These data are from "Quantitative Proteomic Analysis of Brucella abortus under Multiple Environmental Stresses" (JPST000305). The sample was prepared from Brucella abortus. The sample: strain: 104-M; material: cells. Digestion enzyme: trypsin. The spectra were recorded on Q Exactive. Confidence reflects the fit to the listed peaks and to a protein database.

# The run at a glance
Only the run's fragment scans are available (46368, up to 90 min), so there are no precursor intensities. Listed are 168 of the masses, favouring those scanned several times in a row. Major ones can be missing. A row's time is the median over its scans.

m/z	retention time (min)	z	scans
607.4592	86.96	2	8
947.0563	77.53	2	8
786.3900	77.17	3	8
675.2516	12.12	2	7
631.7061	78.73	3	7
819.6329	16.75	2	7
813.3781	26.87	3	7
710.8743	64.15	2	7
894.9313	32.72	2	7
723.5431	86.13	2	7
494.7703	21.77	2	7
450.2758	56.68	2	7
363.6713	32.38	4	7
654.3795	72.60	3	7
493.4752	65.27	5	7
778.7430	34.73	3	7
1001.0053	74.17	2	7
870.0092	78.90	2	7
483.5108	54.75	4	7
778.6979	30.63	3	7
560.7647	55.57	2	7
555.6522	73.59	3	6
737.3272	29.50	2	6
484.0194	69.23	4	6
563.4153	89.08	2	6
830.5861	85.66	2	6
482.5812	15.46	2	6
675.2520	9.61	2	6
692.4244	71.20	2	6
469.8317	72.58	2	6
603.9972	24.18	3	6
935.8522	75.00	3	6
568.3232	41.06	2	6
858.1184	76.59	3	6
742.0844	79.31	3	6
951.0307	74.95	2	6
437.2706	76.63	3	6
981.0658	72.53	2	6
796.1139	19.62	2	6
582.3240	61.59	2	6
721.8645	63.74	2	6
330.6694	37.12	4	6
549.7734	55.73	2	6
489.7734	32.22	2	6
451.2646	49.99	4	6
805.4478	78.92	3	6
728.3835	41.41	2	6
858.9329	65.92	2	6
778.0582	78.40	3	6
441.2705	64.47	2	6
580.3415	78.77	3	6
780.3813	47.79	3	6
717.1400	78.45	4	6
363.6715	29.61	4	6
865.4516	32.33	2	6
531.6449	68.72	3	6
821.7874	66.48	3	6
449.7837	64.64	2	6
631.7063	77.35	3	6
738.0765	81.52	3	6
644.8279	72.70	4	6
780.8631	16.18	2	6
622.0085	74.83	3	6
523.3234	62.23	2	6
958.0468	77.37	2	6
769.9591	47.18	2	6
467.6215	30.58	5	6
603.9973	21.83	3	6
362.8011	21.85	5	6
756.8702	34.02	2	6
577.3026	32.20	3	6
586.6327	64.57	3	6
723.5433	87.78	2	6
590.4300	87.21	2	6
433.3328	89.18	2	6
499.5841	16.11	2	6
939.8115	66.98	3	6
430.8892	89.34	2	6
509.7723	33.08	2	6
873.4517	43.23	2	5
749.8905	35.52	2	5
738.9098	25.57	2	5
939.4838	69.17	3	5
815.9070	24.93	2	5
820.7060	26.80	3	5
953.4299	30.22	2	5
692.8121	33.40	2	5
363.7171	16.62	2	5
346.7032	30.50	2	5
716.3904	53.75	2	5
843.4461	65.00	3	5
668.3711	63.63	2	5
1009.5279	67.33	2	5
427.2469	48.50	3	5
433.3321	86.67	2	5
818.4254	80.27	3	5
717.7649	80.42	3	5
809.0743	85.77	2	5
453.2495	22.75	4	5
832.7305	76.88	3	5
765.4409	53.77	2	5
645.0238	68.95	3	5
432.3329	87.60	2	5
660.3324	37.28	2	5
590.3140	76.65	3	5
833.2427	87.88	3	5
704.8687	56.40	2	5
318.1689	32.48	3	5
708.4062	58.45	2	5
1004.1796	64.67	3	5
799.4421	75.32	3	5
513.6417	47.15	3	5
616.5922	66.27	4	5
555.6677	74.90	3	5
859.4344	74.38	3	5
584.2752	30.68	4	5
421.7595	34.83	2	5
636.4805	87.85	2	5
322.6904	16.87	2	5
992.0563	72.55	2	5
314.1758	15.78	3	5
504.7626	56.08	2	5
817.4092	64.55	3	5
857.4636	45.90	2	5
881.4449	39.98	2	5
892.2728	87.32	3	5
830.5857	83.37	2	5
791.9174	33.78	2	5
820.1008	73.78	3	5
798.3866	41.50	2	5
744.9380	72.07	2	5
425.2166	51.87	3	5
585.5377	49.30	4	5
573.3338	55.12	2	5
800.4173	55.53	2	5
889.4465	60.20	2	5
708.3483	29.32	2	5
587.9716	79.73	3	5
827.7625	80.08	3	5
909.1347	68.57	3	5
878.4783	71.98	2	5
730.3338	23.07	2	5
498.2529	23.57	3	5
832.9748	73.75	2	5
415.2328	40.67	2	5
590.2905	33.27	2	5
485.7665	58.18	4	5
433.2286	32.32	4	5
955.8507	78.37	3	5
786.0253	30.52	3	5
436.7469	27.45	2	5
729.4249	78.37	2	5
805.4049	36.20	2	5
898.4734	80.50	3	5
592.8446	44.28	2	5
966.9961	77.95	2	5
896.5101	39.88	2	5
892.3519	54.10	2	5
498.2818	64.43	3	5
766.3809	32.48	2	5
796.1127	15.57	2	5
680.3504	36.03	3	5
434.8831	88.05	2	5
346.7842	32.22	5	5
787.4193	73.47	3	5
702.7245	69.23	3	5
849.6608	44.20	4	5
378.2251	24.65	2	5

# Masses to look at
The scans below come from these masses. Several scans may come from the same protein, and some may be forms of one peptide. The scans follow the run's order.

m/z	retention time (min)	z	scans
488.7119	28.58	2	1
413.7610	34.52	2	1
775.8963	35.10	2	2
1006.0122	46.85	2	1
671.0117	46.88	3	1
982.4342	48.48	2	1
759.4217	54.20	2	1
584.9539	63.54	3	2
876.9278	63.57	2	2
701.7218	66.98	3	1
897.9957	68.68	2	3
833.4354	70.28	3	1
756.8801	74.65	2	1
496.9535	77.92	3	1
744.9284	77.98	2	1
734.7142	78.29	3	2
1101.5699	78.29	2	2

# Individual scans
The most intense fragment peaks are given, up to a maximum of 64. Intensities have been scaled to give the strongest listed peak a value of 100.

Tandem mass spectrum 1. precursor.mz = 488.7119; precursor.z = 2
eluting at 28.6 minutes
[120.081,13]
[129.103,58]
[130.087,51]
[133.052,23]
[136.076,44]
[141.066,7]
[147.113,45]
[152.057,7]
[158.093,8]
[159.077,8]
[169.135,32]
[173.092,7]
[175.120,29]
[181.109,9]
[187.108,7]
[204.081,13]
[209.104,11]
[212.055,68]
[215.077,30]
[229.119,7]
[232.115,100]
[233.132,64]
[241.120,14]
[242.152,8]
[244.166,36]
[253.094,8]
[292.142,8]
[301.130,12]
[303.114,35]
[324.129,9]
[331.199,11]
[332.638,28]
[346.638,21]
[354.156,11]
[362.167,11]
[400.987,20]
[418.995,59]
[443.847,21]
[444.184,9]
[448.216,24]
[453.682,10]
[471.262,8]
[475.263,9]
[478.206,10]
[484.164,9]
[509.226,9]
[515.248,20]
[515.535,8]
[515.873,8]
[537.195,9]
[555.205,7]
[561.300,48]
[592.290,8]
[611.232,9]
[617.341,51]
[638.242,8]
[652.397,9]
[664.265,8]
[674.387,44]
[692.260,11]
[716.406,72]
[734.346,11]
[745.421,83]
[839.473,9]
Peaks accounted for: none
Proposed peptide: unidentified
Several fragments fit a peptide of similar m/z: AC(cam)ALITDGR/2 at m/z 488.75, with y1+ at 175.120 | b3+ at 303.114 | y4+ at 448.216 | y5+ at 561.300 | y6+ at 674.387 | y7+ at 745.421

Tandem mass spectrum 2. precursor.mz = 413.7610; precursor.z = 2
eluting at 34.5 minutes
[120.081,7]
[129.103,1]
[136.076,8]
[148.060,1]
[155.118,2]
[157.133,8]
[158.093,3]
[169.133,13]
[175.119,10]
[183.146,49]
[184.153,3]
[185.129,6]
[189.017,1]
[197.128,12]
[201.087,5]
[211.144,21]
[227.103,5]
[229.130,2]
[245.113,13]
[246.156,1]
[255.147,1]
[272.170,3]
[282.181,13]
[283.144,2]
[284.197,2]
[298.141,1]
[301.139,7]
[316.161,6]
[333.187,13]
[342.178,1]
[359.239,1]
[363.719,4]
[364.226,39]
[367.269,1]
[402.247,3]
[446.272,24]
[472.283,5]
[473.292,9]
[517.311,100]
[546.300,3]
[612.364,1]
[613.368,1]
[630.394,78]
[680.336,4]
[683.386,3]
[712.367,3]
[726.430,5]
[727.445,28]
Peaks accounted for: y1+ +R at 175.119 | y2+ +A at 246.156 | y3+ +S at 333.187 | y4+ +I at 446.272 | y5+ +A at 517.311 | y6+ +L at 630.394 | y7+ +P at 727.445 | y7++ at 364.226 | b2+ +VP at 197.128 | y1-NH3+ at 158.093 | y2-NH3+ at 229.130 | y3-NH3+ at 316.161 | y6-NH3+ at 613.368 | a2+ at 169.133 | LA-CO internal at 157.133 | LA internal at 185.129 | PL internal at 211.144 | PLA internal at 282.181
Proposed peptide: VPLAISAR (99%)

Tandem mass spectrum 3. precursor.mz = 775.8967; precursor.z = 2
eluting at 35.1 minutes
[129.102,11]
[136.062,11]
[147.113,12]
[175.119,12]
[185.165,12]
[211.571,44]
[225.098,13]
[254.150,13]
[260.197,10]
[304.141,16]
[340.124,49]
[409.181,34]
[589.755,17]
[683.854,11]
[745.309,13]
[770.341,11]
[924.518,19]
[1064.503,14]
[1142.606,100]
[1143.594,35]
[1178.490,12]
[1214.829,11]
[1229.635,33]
Peaks accounted for: none
Proposed peptide: unidentified

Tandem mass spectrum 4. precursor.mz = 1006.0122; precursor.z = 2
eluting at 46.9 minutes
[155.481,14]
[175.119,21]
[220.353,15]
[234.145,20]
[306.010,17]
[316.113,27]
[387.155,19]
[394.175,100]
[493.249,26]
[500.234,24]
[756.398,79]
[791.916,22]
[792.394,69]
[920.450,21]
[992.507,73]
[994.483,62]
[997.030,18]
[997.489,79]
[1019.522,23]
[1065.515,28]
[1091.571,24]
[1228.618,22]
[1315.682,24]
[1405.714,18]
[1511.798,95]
Peaks accounted for: y2+ +SK at 234.145 | y3+ +C(cam) at 394.175 | y4+ +V at 493.249 | y7+ +GEI at 792.394 | y9+ +TV at 992.507 | y10+ +V at 1091.571 | y11+ +H at 1228.618 | y12+ +S at 1315.682 | y14+ +PV at 1511.798 | y14++ at 756.398 | y15++ +A at 791.916 | b5+ at 500.234 | b9+ at 920.450 | b10+ +V at 1019.522 | b14+ at 1405.714 | precursor-NH3++ at 997.489 | ADE internal at 316.113 | ADEA internal at 387.155
Proposed peptide: IADEAPVSHVTVGEIVC(cam)SK (99%)

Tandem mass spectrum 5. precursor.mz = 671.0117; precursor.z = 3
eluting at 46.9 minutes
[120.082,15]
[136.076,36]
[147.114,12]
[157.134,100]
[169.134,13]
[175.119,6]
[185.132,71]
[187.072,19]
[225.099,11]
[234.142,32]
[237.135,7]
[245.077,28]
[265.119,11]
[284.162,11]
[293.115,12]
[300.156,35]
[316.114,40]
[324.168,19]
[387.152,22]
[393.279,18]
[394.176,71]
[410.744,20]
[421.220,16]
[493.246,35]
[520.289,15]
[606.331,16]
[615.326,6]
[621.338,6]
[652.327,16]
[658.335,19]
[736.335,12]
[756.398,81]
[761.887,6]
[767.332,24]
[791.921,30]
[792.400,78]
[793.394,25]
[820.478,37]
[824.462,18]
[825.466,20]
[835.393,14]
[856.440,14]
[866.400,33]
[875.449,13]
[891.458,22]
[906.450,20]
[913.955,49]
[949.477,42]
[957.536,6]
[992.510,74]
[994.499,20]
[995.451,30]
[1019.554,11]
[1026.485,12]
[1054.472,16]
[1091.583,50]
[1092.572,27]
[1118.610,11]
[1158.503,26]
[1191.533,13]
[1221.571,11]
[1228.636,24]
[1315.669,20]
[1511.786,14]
Same neutral mass as scan 4, at another charge and at about the same time. Recurring here: that scan's y7+, y9+, y10+, y11+, y12+, y14+, y14++ and y15++.
Peaks accounted for: y1+ +K at 147.114 | y2+ +S at 234.142 | y3+ +C(cam) at 394.176 | y4+ +V at 493.246 | y5+ +I at 606.331 | y7+ +GE at 792.400 | y8+ +V at 891.458 | y9+ +T at 992.510 | y10+ +V at 1091.583 | y11+ +H at 1228.636 | y12+ +S at 1315.669 | y12++ at 658.335 | y14+ +PV at 1511.786 | y14++ at 756.398 | y15++ +A at 791.921 | y16++ +E at 856.440 | y17++ +D at 913.955 | y18++ +A at 949.477 | b2+ +IA at 185.132 | b3+ +D at 300.156 | a2+ at 157.134 | AD internal at 187.072 | SH internal at 225.099 | HV internal at 237.135 | DE internal at 245.077 | PVS internal at 284.162 | ADE internal at 316.114 | VSH internal at 324.168 | ADEA internal at 387.152 | PVSH internal at 421.220 | PVSHV internal at 520.289 | PVSHVT internal at 621.338
Proposed peptide: IADEAPVSHVTVGEIVC(cam)SK (99%)

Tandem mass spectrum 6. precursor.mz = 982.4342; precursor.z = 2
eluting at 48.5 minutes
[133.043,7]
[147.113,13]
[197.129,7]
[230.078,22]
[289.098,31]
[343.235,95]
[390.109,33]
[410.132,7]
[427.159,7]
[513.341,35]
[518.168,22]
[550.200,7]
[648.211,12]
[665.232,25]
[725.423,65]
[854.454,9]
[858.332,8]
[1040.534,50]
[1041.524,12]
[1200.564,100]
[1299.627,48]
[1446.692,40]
Peaks accounted for: y1+ +K at 147.113 | y3+ +PV at 343.235 | y5+ +GL at 513.341 | y7+ +PD at 725.423 | y8+ +E at 854.454 | y10+ +GE at 1040.534 | y11+ +C(cam) at 1200.564 | y12+ +V at 1299.627 | y13+ +F at 1446.692 | b2+ +DN at 230.078 | b3+ +C(cam) at 390.109 | b4+ +Q at 518.168 | b5+ +F at 665.232 | b5-NH3+ at 648.211 | PV internal at 197.129 | C(cam)Q internal at 289.098 | imm C(cam) at 133.043
Proposed peptide: DNC(cam)QFVC(cam)GEEPDGLPVK (99%)

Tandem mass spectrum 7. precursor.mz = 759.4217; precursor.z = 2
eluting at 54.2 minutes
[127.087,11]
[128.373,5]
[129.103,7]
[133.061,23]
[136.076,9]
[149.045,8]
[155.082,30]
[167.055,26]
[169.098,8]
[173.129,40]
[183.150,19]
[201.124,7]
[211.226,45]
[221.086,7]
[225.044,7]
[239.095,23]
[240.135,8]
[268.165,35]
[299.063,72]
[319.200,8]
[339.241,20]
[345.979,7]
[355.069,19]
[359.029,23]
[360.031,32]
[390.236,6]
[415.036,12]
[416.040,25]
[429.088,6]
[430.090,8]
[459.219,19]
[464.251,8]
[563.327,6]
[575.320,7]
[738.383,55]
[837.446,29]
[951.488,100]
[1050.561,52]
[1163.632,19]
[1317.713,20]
Peaks accounted for: y3+ +TAK at 319.200 | y4+ +A at 390.236 | y6+ +NA at 575.320 | y7+ +Y at 738.383 | y8+ +V at 837.446 | y9+ +N at 951.488 | y10+ +V at 1050.561 | y11+ +L at 1163.632 | y13+ +GP at 1317.713 | b2+ +TV at 201.124 | y1-H2O+ at 129.103 | b3-H2O+ at 240.135 | a2+ at 173.129 | GP-CO internal at 127.087 | GP internal at 155.082 | GPL internal at 268.165 | imm Y at 136.076
Proposed peptide: TVGPLVNVYNAATAK (99%)

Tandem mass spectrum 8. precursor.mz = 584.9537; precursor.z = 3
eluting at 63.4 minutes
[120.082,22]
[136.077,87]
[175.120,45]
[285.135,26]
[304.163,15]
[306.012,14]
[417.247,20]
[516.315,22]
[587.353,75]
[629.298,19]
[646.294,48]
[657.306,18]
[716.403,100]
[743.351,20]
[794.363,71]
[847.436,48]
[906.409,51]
Peaks accounted for: y1+ +R at 175.120 | y2+ +E at 304.163 | y3+ +I at 417.247 | y4+ +V at 516.315 | y5+ +A at 587.353 | y6+ +E at 716.403 | y7+ +M at 847.436 | b2+ +FH at 285.135 | b5+ +FVD at 646.294 | b6+ +P at 743.351 | b7+ +Y at 906.409 | imm F at 120.082 | imm Y at 136.077
Proposed peptide: FHFVDPYMEAVIER (99%)

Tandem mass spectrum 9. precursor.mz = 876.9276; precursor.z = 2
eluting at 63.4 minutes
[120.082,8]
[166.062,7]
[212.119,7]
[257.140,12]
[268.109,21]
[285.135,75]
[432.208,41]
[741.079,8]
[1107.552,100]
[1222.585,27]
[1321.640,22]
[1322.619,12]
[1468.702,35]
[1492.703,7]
Peaks accounted for: y9+ at 1107.552 | y10+ +D at 1222.585 | y11+ +V at 1321.640 | y12+ +F at 1468.702 | b2+ +FH at 285.135 | b3+ +F at 432.208 | a2+ at 257.140 | imm F at 120.082
Proposed peptide: FHFVDPYMEAVIER (90%)

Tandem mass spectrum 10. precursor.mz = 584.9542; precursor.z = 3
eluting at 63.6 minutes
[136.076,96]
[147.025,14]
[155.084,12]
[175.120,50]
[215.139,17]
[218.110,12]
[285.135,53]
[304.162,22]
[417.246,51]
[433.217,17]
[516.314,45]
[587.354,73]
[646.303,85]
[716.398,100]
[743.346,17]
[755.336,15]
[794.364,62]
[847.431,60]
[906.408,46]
The same precursor as scan 8 and at about the same time. Shared peaks include scan 8's b7+, y1+, y2+, y3+, y4+, y5+, y6+ and y7+.
Peaks accounted for: y1+ +R at 175.120 | y2+ +E at 304.162 | y3+ +I at 417.246 | y4+ +V at 516.314 | y5+ +A at 587.354 | y6+ +E at 716.398 | y7+ +M at 847.431 | b2+ +FH at 285.135 | b5+ +FVD at 646.303 | b6+ +P at 743.346 | b7+ +Y at 906.408 | imm Y at 136.076
Proposed peptide: FHFVDPYMEAVIER (99%)

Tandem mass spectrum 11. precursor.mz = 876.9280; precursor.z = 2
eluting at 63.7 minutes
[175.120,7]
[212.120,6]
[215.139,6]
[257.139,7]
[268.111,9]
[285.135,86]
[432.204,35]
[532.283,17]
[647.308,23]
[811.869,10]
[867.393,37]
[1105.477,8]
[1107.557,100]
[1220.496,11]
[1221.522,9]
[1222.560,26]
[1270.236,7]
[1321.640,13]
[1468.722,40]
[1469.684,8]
The same precursor as scan 9 and at about the same time. Recurring here: that scan's b2+, b3+, y9+, y10+, y11+ and y12+.
Peaks accounted for: y1+ +R at 175.120 | y9+ at 1107.557 | y10+ +D at 1222.560 | y11+ +V at 1321.640 | y12+ +F at 1468.722 | b2+ +FH at 285.135 | b3+ +F at 432.204 | a2+ at 257.139
Proposed peptide: FHFVDPYMEAVIER (90%)

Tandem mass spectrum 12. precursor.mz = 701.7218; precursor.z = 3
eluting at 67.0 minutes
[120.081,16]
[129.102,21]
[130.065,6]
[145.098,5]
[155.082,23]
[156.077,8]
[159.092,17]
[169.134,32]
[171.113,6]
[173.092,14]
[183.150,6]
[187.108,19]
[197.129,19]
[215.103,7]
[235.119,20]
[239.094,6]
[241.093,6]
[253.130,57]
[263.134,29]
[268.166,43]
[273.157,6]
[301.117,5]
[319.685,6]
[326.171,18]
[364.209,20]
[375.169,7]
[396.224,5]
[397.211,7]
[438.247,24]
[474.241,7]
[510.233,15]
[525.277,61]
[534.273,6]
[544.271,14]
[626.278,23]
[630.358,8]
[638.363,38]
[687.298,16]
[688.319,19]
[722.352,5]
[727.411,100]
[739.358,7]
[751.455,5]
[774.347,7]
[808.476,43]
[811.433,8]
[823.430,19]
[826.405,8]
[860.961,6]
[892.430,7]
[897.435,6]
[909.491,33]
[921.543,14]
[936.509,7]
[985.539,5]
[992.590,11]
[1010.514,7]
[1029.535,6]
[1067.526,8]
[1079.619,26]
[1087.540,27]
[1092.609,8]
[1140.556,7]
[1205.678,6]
Peaks accounted for: y1+ +H at 156.077 | y2+ +P at 253.130 | y4+ +GK at 438.247 | y5+ +S at 525.277 | y6+ +L at 638.363 | y6++ at 319.685 | y7+ +L at 751.455 | y8+ +G at 808.476 | y9+ +L at 921.543 | y10+ +A at 992.590 | y11+ +S at 1079.619 | y16++ at 811.433 | y17++ +V at 860.961 | y18++ +P at 909.491 | b2+ +AT at 173.092 | y2-H2O+ at 235.119 | y8-NH3++ at 396.224 | b2-H2O+ at 155.082 | b3-H2O+ at 268.166 | a2+ at 145.098 | PV-CO internal at 169.134 | LG internal at 171.113 | PV internal at 197.129 | SGK internal at 273.157 | PVE internal at 326.171 | PVEA internal at 397.211 | PVEAND internal at 626.278
Proposed peptide: ATLPVEANDLSALGLLSGKPH (99%)

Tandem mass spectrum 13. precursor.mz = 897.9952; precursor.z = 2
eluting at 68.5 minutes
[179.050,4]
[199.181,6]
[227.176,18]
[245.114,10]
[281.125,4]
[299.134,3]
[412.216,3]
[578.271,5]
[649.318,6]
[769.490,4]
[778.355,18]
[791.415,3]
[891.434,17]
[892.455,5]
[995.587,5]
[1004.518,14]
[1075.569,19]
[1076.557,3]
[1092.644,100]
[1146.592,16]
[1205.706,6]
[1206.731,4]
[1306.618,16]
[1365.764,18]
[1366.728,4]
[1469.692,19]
Peaks accounted for: y7+ at 769.490 | y9+ +PE at 995.587 | y10+ +P at 1092.644 | y11+ +L at 1205.706 | y12+ +C(cam) at 1365.764 | b4-H2O+ at 299.134 | b5-H2O+ at 412.216
Proposed peptide: GATSIC(cam)LPPELPLASIR (90%)

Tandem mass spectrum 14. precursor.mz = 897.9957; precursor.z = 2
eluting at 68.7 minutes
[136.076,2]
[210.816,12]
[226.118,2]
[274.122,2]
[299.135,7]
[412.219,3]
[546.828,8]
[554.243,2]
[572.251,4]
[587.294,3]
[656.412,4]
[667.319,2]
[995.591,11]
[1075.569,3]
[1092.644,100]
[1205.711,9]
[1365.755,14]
The same precursor as scan 13 and at about the same time. Shared peaks include scan 13's y9+, y10+, y11+ and y12+.
Peaks accounted for: y6+ at 656.412 | y9+ +PEL at 995.591 | y10+ +P at 1092.644 | y10++ at 546.828 | y11+ +L at 1205.711 | y12+ +C(cam) at 1365.755 | b4-H2O+ at 299.135 | b5-H2O+ at 412.219 | b6-H2O+ at 572.251 | IC(cam) internal at 274.122
Proposed peptide: GATSIC(cam)LPPELPLASIR (90%)

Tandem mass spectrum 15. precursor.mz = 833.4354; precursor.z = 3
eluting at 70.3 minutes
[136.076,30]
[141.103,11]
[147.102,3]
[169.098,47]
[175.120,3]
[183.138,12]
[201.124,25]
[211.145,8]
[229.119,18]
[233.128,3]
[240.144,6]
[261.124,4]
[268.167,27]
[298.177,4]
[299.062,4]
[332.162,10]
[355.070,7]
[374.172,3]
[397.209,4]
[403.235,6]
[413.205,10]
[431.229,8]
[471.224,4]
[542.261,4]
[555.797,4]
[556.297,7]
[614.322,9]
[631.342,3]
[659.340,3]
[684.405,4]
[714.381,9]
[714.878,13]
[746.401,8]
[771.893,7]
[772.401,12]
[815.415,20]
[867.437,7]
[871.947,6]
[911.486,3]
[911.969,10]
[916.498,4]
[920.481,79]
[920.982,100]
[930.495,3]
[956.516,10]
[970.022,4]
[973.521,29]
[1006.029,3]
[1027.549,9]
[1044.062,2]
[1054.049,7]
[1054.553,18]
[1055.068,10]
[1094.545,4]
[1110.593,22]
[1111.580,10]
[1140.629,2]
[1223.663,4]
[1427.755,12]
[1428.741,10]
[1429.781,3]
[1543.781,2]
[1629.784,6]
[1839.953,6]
Peaks accounted for: y1+ +R at 175.120 | y7+ at 746.401 | y9+ +GI at 916.498 | y10+ +G at 973.521 | y11+ +H at 1110.593 | y11++ at 555.797 | y12+ +L at 1223.663 | y14+ +GF at 1427.755 | y14++ at 714.381 | y15++ +N(deam) at 771.893 | y16++ +S at 815.415 | y17++ +L at 871.947 | y18+ +P at 1839.953 | y18++ at 920.481 | y19++ +V at 970.022 | y21++ +PA at 1054.049 | b2+ +EV at 229.119 | b6+ at 659.340 | b9+ +PLS at 956.516 | y18-H2O++ at 911.486 | y18-NH3++ at 911.969 | b3-H2O+ at 374.172 | b4-H2O+ at 471.224 | b5-H2O+ at 542.261 | a2+ at 201.124 | a6+ at 631.342 | PA-CO internal at 141.103 | PA internal at 169.098 | PL internal at 211.145 | YP-CO internal at 233.128 | YP internal at 261.124 | PAV internal at 268.167 | PLS internal at 298.177 | YPA internal at 332.162 | PLSN(deam) internal at 413.205 | VYPA internal at 431.229 | imm Y at 136.076 | y14++ M+1 at 714.878 | y15++ M+1 at 772.401 | y18++ M+1 at 920.982
Proposed peptide: EVYPAVPLSN(deam)GFLHGGIGAAWVSR (98%)

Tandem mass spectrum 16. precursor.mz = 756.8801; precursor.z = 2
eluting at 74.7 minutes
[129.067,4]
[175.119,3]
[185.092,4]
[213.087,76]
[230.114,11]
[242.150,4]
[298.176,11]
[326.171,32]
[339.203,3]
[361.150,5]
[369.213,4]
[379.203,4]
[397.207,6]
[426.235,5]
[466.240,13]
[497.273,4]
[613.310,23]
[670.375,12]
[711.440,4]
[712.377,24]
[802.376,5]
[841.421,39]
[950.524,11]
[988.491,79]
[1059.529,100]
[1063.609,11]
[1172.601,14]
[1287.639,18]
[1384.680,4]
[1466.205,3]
Peaks accounted for: y1+ +R at 175.119 | y4+ +SFG at 466.240 | y5+ +F at 613.310 | y6+ +V at 712.377 | y7+ +E at 841.421 | y8+ +F at 988.491 | y9+ +A at 1059.529 | y10+ +I at 1172.601 | y11+ +D at 1287.639 | y12+ +P at 1384.680 | b2+ +GA at 129.067 | PD-CO internal at 185.092 | PD internal at 213.087 | PDI internal at 326.171 | APDI internal at 397.207
Proposed peptide: GAPDIAFEVFSFGR (99%)

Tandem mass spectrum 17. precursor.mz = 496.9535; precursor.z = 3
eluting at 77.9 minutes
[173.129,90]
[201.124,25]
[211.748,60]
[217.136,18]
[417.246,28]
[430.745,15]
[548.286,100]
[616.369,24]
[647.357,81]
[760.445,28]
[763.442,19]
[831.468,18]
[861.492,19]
Peaks accounted for: y3+ +LER at 417.246 | y4+ +M at 548.286 | y5+ +V at 647.357 | y6+ +L at 760.445 | y7+ +A at 831.468 | b2+ +TV at 201.124 | a2+ at 173.129
Proposed peptide: TVSLGSLALVMLER (90%)

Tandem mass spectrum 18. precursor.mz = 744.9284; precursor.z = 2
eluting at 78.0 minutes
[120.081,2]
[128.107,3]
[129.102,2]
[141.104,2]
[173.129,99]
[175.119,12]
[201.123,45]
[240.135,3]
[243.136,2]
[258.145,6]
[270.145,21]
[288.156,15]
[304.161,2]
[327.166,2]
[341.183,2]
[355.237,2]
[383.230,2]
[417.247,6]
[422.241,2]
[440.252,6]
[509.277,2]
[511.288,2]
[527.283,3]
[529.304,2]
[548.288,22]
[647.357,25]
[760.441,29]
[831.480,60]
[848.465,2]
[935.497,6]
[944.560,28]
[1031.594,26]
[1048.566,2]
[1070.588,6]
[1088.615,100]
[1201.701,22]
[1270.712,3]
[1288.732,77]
The same neutral mass as scan 17, at another charge and at about the same time. The peaks in common include scan 17's b2+, y3+, y4+, y5+, y6+ and y7+.
Peaks accounted for: y1+ +R at 175.119 | y2+ +E at 304.161 | y3+ +L at 417.247 | y4+ +M at 548.288 | y5+ +V at 647.357 | y6+ +L at 760.441 | y7+ +A at 831.480 | y8+ +L at 944.560 | y9+ +S at 1031.594 | y10+ +G at 1088.615 | y11+ +L at 1201.701 | y12+ +S at 1288.732 | b2+ +TV at 201.123 | b3+ +S at 288.156 | y12-H2O+ at 1270.712 | b3-H2O+ at 270.145 | b4-H2O+ at 383.230 | b5-H2O+ at 440.252 | b6-H2O+ at 527.283 | a2+ at 173.129 | SLG-H2O internal at 240.135 | LE internal at 243.136 | SLG internal at 258.145
Proposed peptide: TVSLGSLALVMLER (99%)

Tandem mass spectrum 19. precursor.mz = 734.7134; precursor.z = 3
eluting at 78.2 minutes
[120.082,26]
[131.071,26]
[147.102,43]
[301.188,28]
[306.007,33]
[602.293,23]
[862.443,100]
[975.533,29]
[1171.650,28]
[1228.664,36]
Peaks accounted for: y3+ +GPK at 301.188 | y5+ +WD at 602.293 | y7+ +FL at 862.443 | y8+ +L at 975.533 | y10+ +PV at 1171.650 | y11+ +G at 1228.664 | imm F at 120.082
Proposed peptide: ATNATPSLSMGPVLFLWDGPK (90%)

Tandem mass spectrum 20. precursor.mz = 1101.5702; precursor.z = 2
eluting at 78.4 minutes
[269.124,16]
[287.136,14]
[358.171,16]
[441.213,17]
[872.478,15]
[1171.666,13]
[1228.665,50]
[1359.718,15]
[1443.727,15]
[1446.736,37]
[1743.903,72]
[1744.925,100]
Peaks accounted for: y10+ at 1171.666 | y11+ +G at 1228.665 | y12+ +M at 1359.718 | y13+ +S at 1446.736 | y16+ +PSL at 1743.903 | y16++ at 872.478 | b3+ +ATN at 287.136 | b4+ +A at 358.171 | b3-H2O+ at 269.124 | b5-H2O+ at 441.213
Proposed peptide: ATNATPSLSMGPVLFLWDGPK (90%)

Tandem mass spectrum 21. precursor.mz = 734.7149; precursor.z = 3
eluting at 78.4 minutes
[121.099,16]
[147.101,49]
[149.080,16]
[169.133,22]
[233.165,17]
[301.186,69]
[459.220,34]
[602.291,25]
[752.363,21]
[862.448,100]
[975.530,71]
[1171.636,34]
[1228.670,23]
The same precursor as scan 19 and at about the same time. Recurring here: scan 19's y3+, y5+, y7+, y8+, y10+ and y11+.
Peaks accounted for: y3+ +GPK at 301.186 | y5+ +WD at 602.291 | y7+ +FL at 862.448 | y8+ +L at 975.530 | y10+ +PV at 1171.636 | y11+ +G at 1228.670 | b5+ at 459.220
Proposed peptide: ATNATPSLSMGPVLFLWDGPK (90%)

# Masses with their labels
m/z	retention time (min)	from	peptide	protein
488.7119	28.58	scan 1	no label	-
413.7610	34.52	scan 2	VPLAISAR	ubiV
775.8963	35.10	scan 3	no label	-
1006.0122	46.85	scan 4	IADEAPVSHVTVGEIVC(cam)SK	ubiV
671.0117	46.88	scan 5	IADEAPVSHVTVGEIVC(cam)SK	ubiV
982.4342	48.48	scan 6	DNC(cam)QFVC(cam)GEEPDGLPVK	ubiV
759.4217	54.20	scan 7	TVGPLVNVYNAATAK	ubiV
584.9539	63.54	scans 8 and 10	FHFVDPYMEAVIER	ubiV
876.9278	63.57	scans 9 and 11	FHFVDPYMEAVIER	ubiV
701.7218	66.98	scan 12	ATLPVEANDLSALGLLSGKPH	ubiV
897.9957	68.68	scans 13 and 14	GATSIC(cam)LPPELPLASIR	ubiV
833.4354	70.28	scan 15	EVYPAVPLSN(deam)GFLHGGIGAAWVSR	ubiV
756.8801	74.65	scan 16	GAPDIAFEVFSFGR	ubiV
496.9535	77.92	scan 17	TVSLGSLALVMLER	ubiV
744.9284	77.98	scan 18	TVSLGSLALVMLER	ubiV
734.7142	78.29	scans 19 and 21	ATNATPSLSMGPVLFLWDGPK	ubiV
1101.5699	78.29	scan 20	ATNATPSLSMGPVLFLWDGPK	ubiV

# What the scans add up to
- Scans 2, 4, 5, 6, 7, 8, 9, 10, 11, 12, 13, 14, 15, 16, 17, 18, 19, 20 and 21: 11 peptides of Ubiquinone biosynthesis protein UbiV (ubiV, Q577A5). These scans cover residues 2-22, 30-48, 50-63, 70-83, 95-130, 136-152, 157-178, 190-206 and 279-302 of its 310 residues.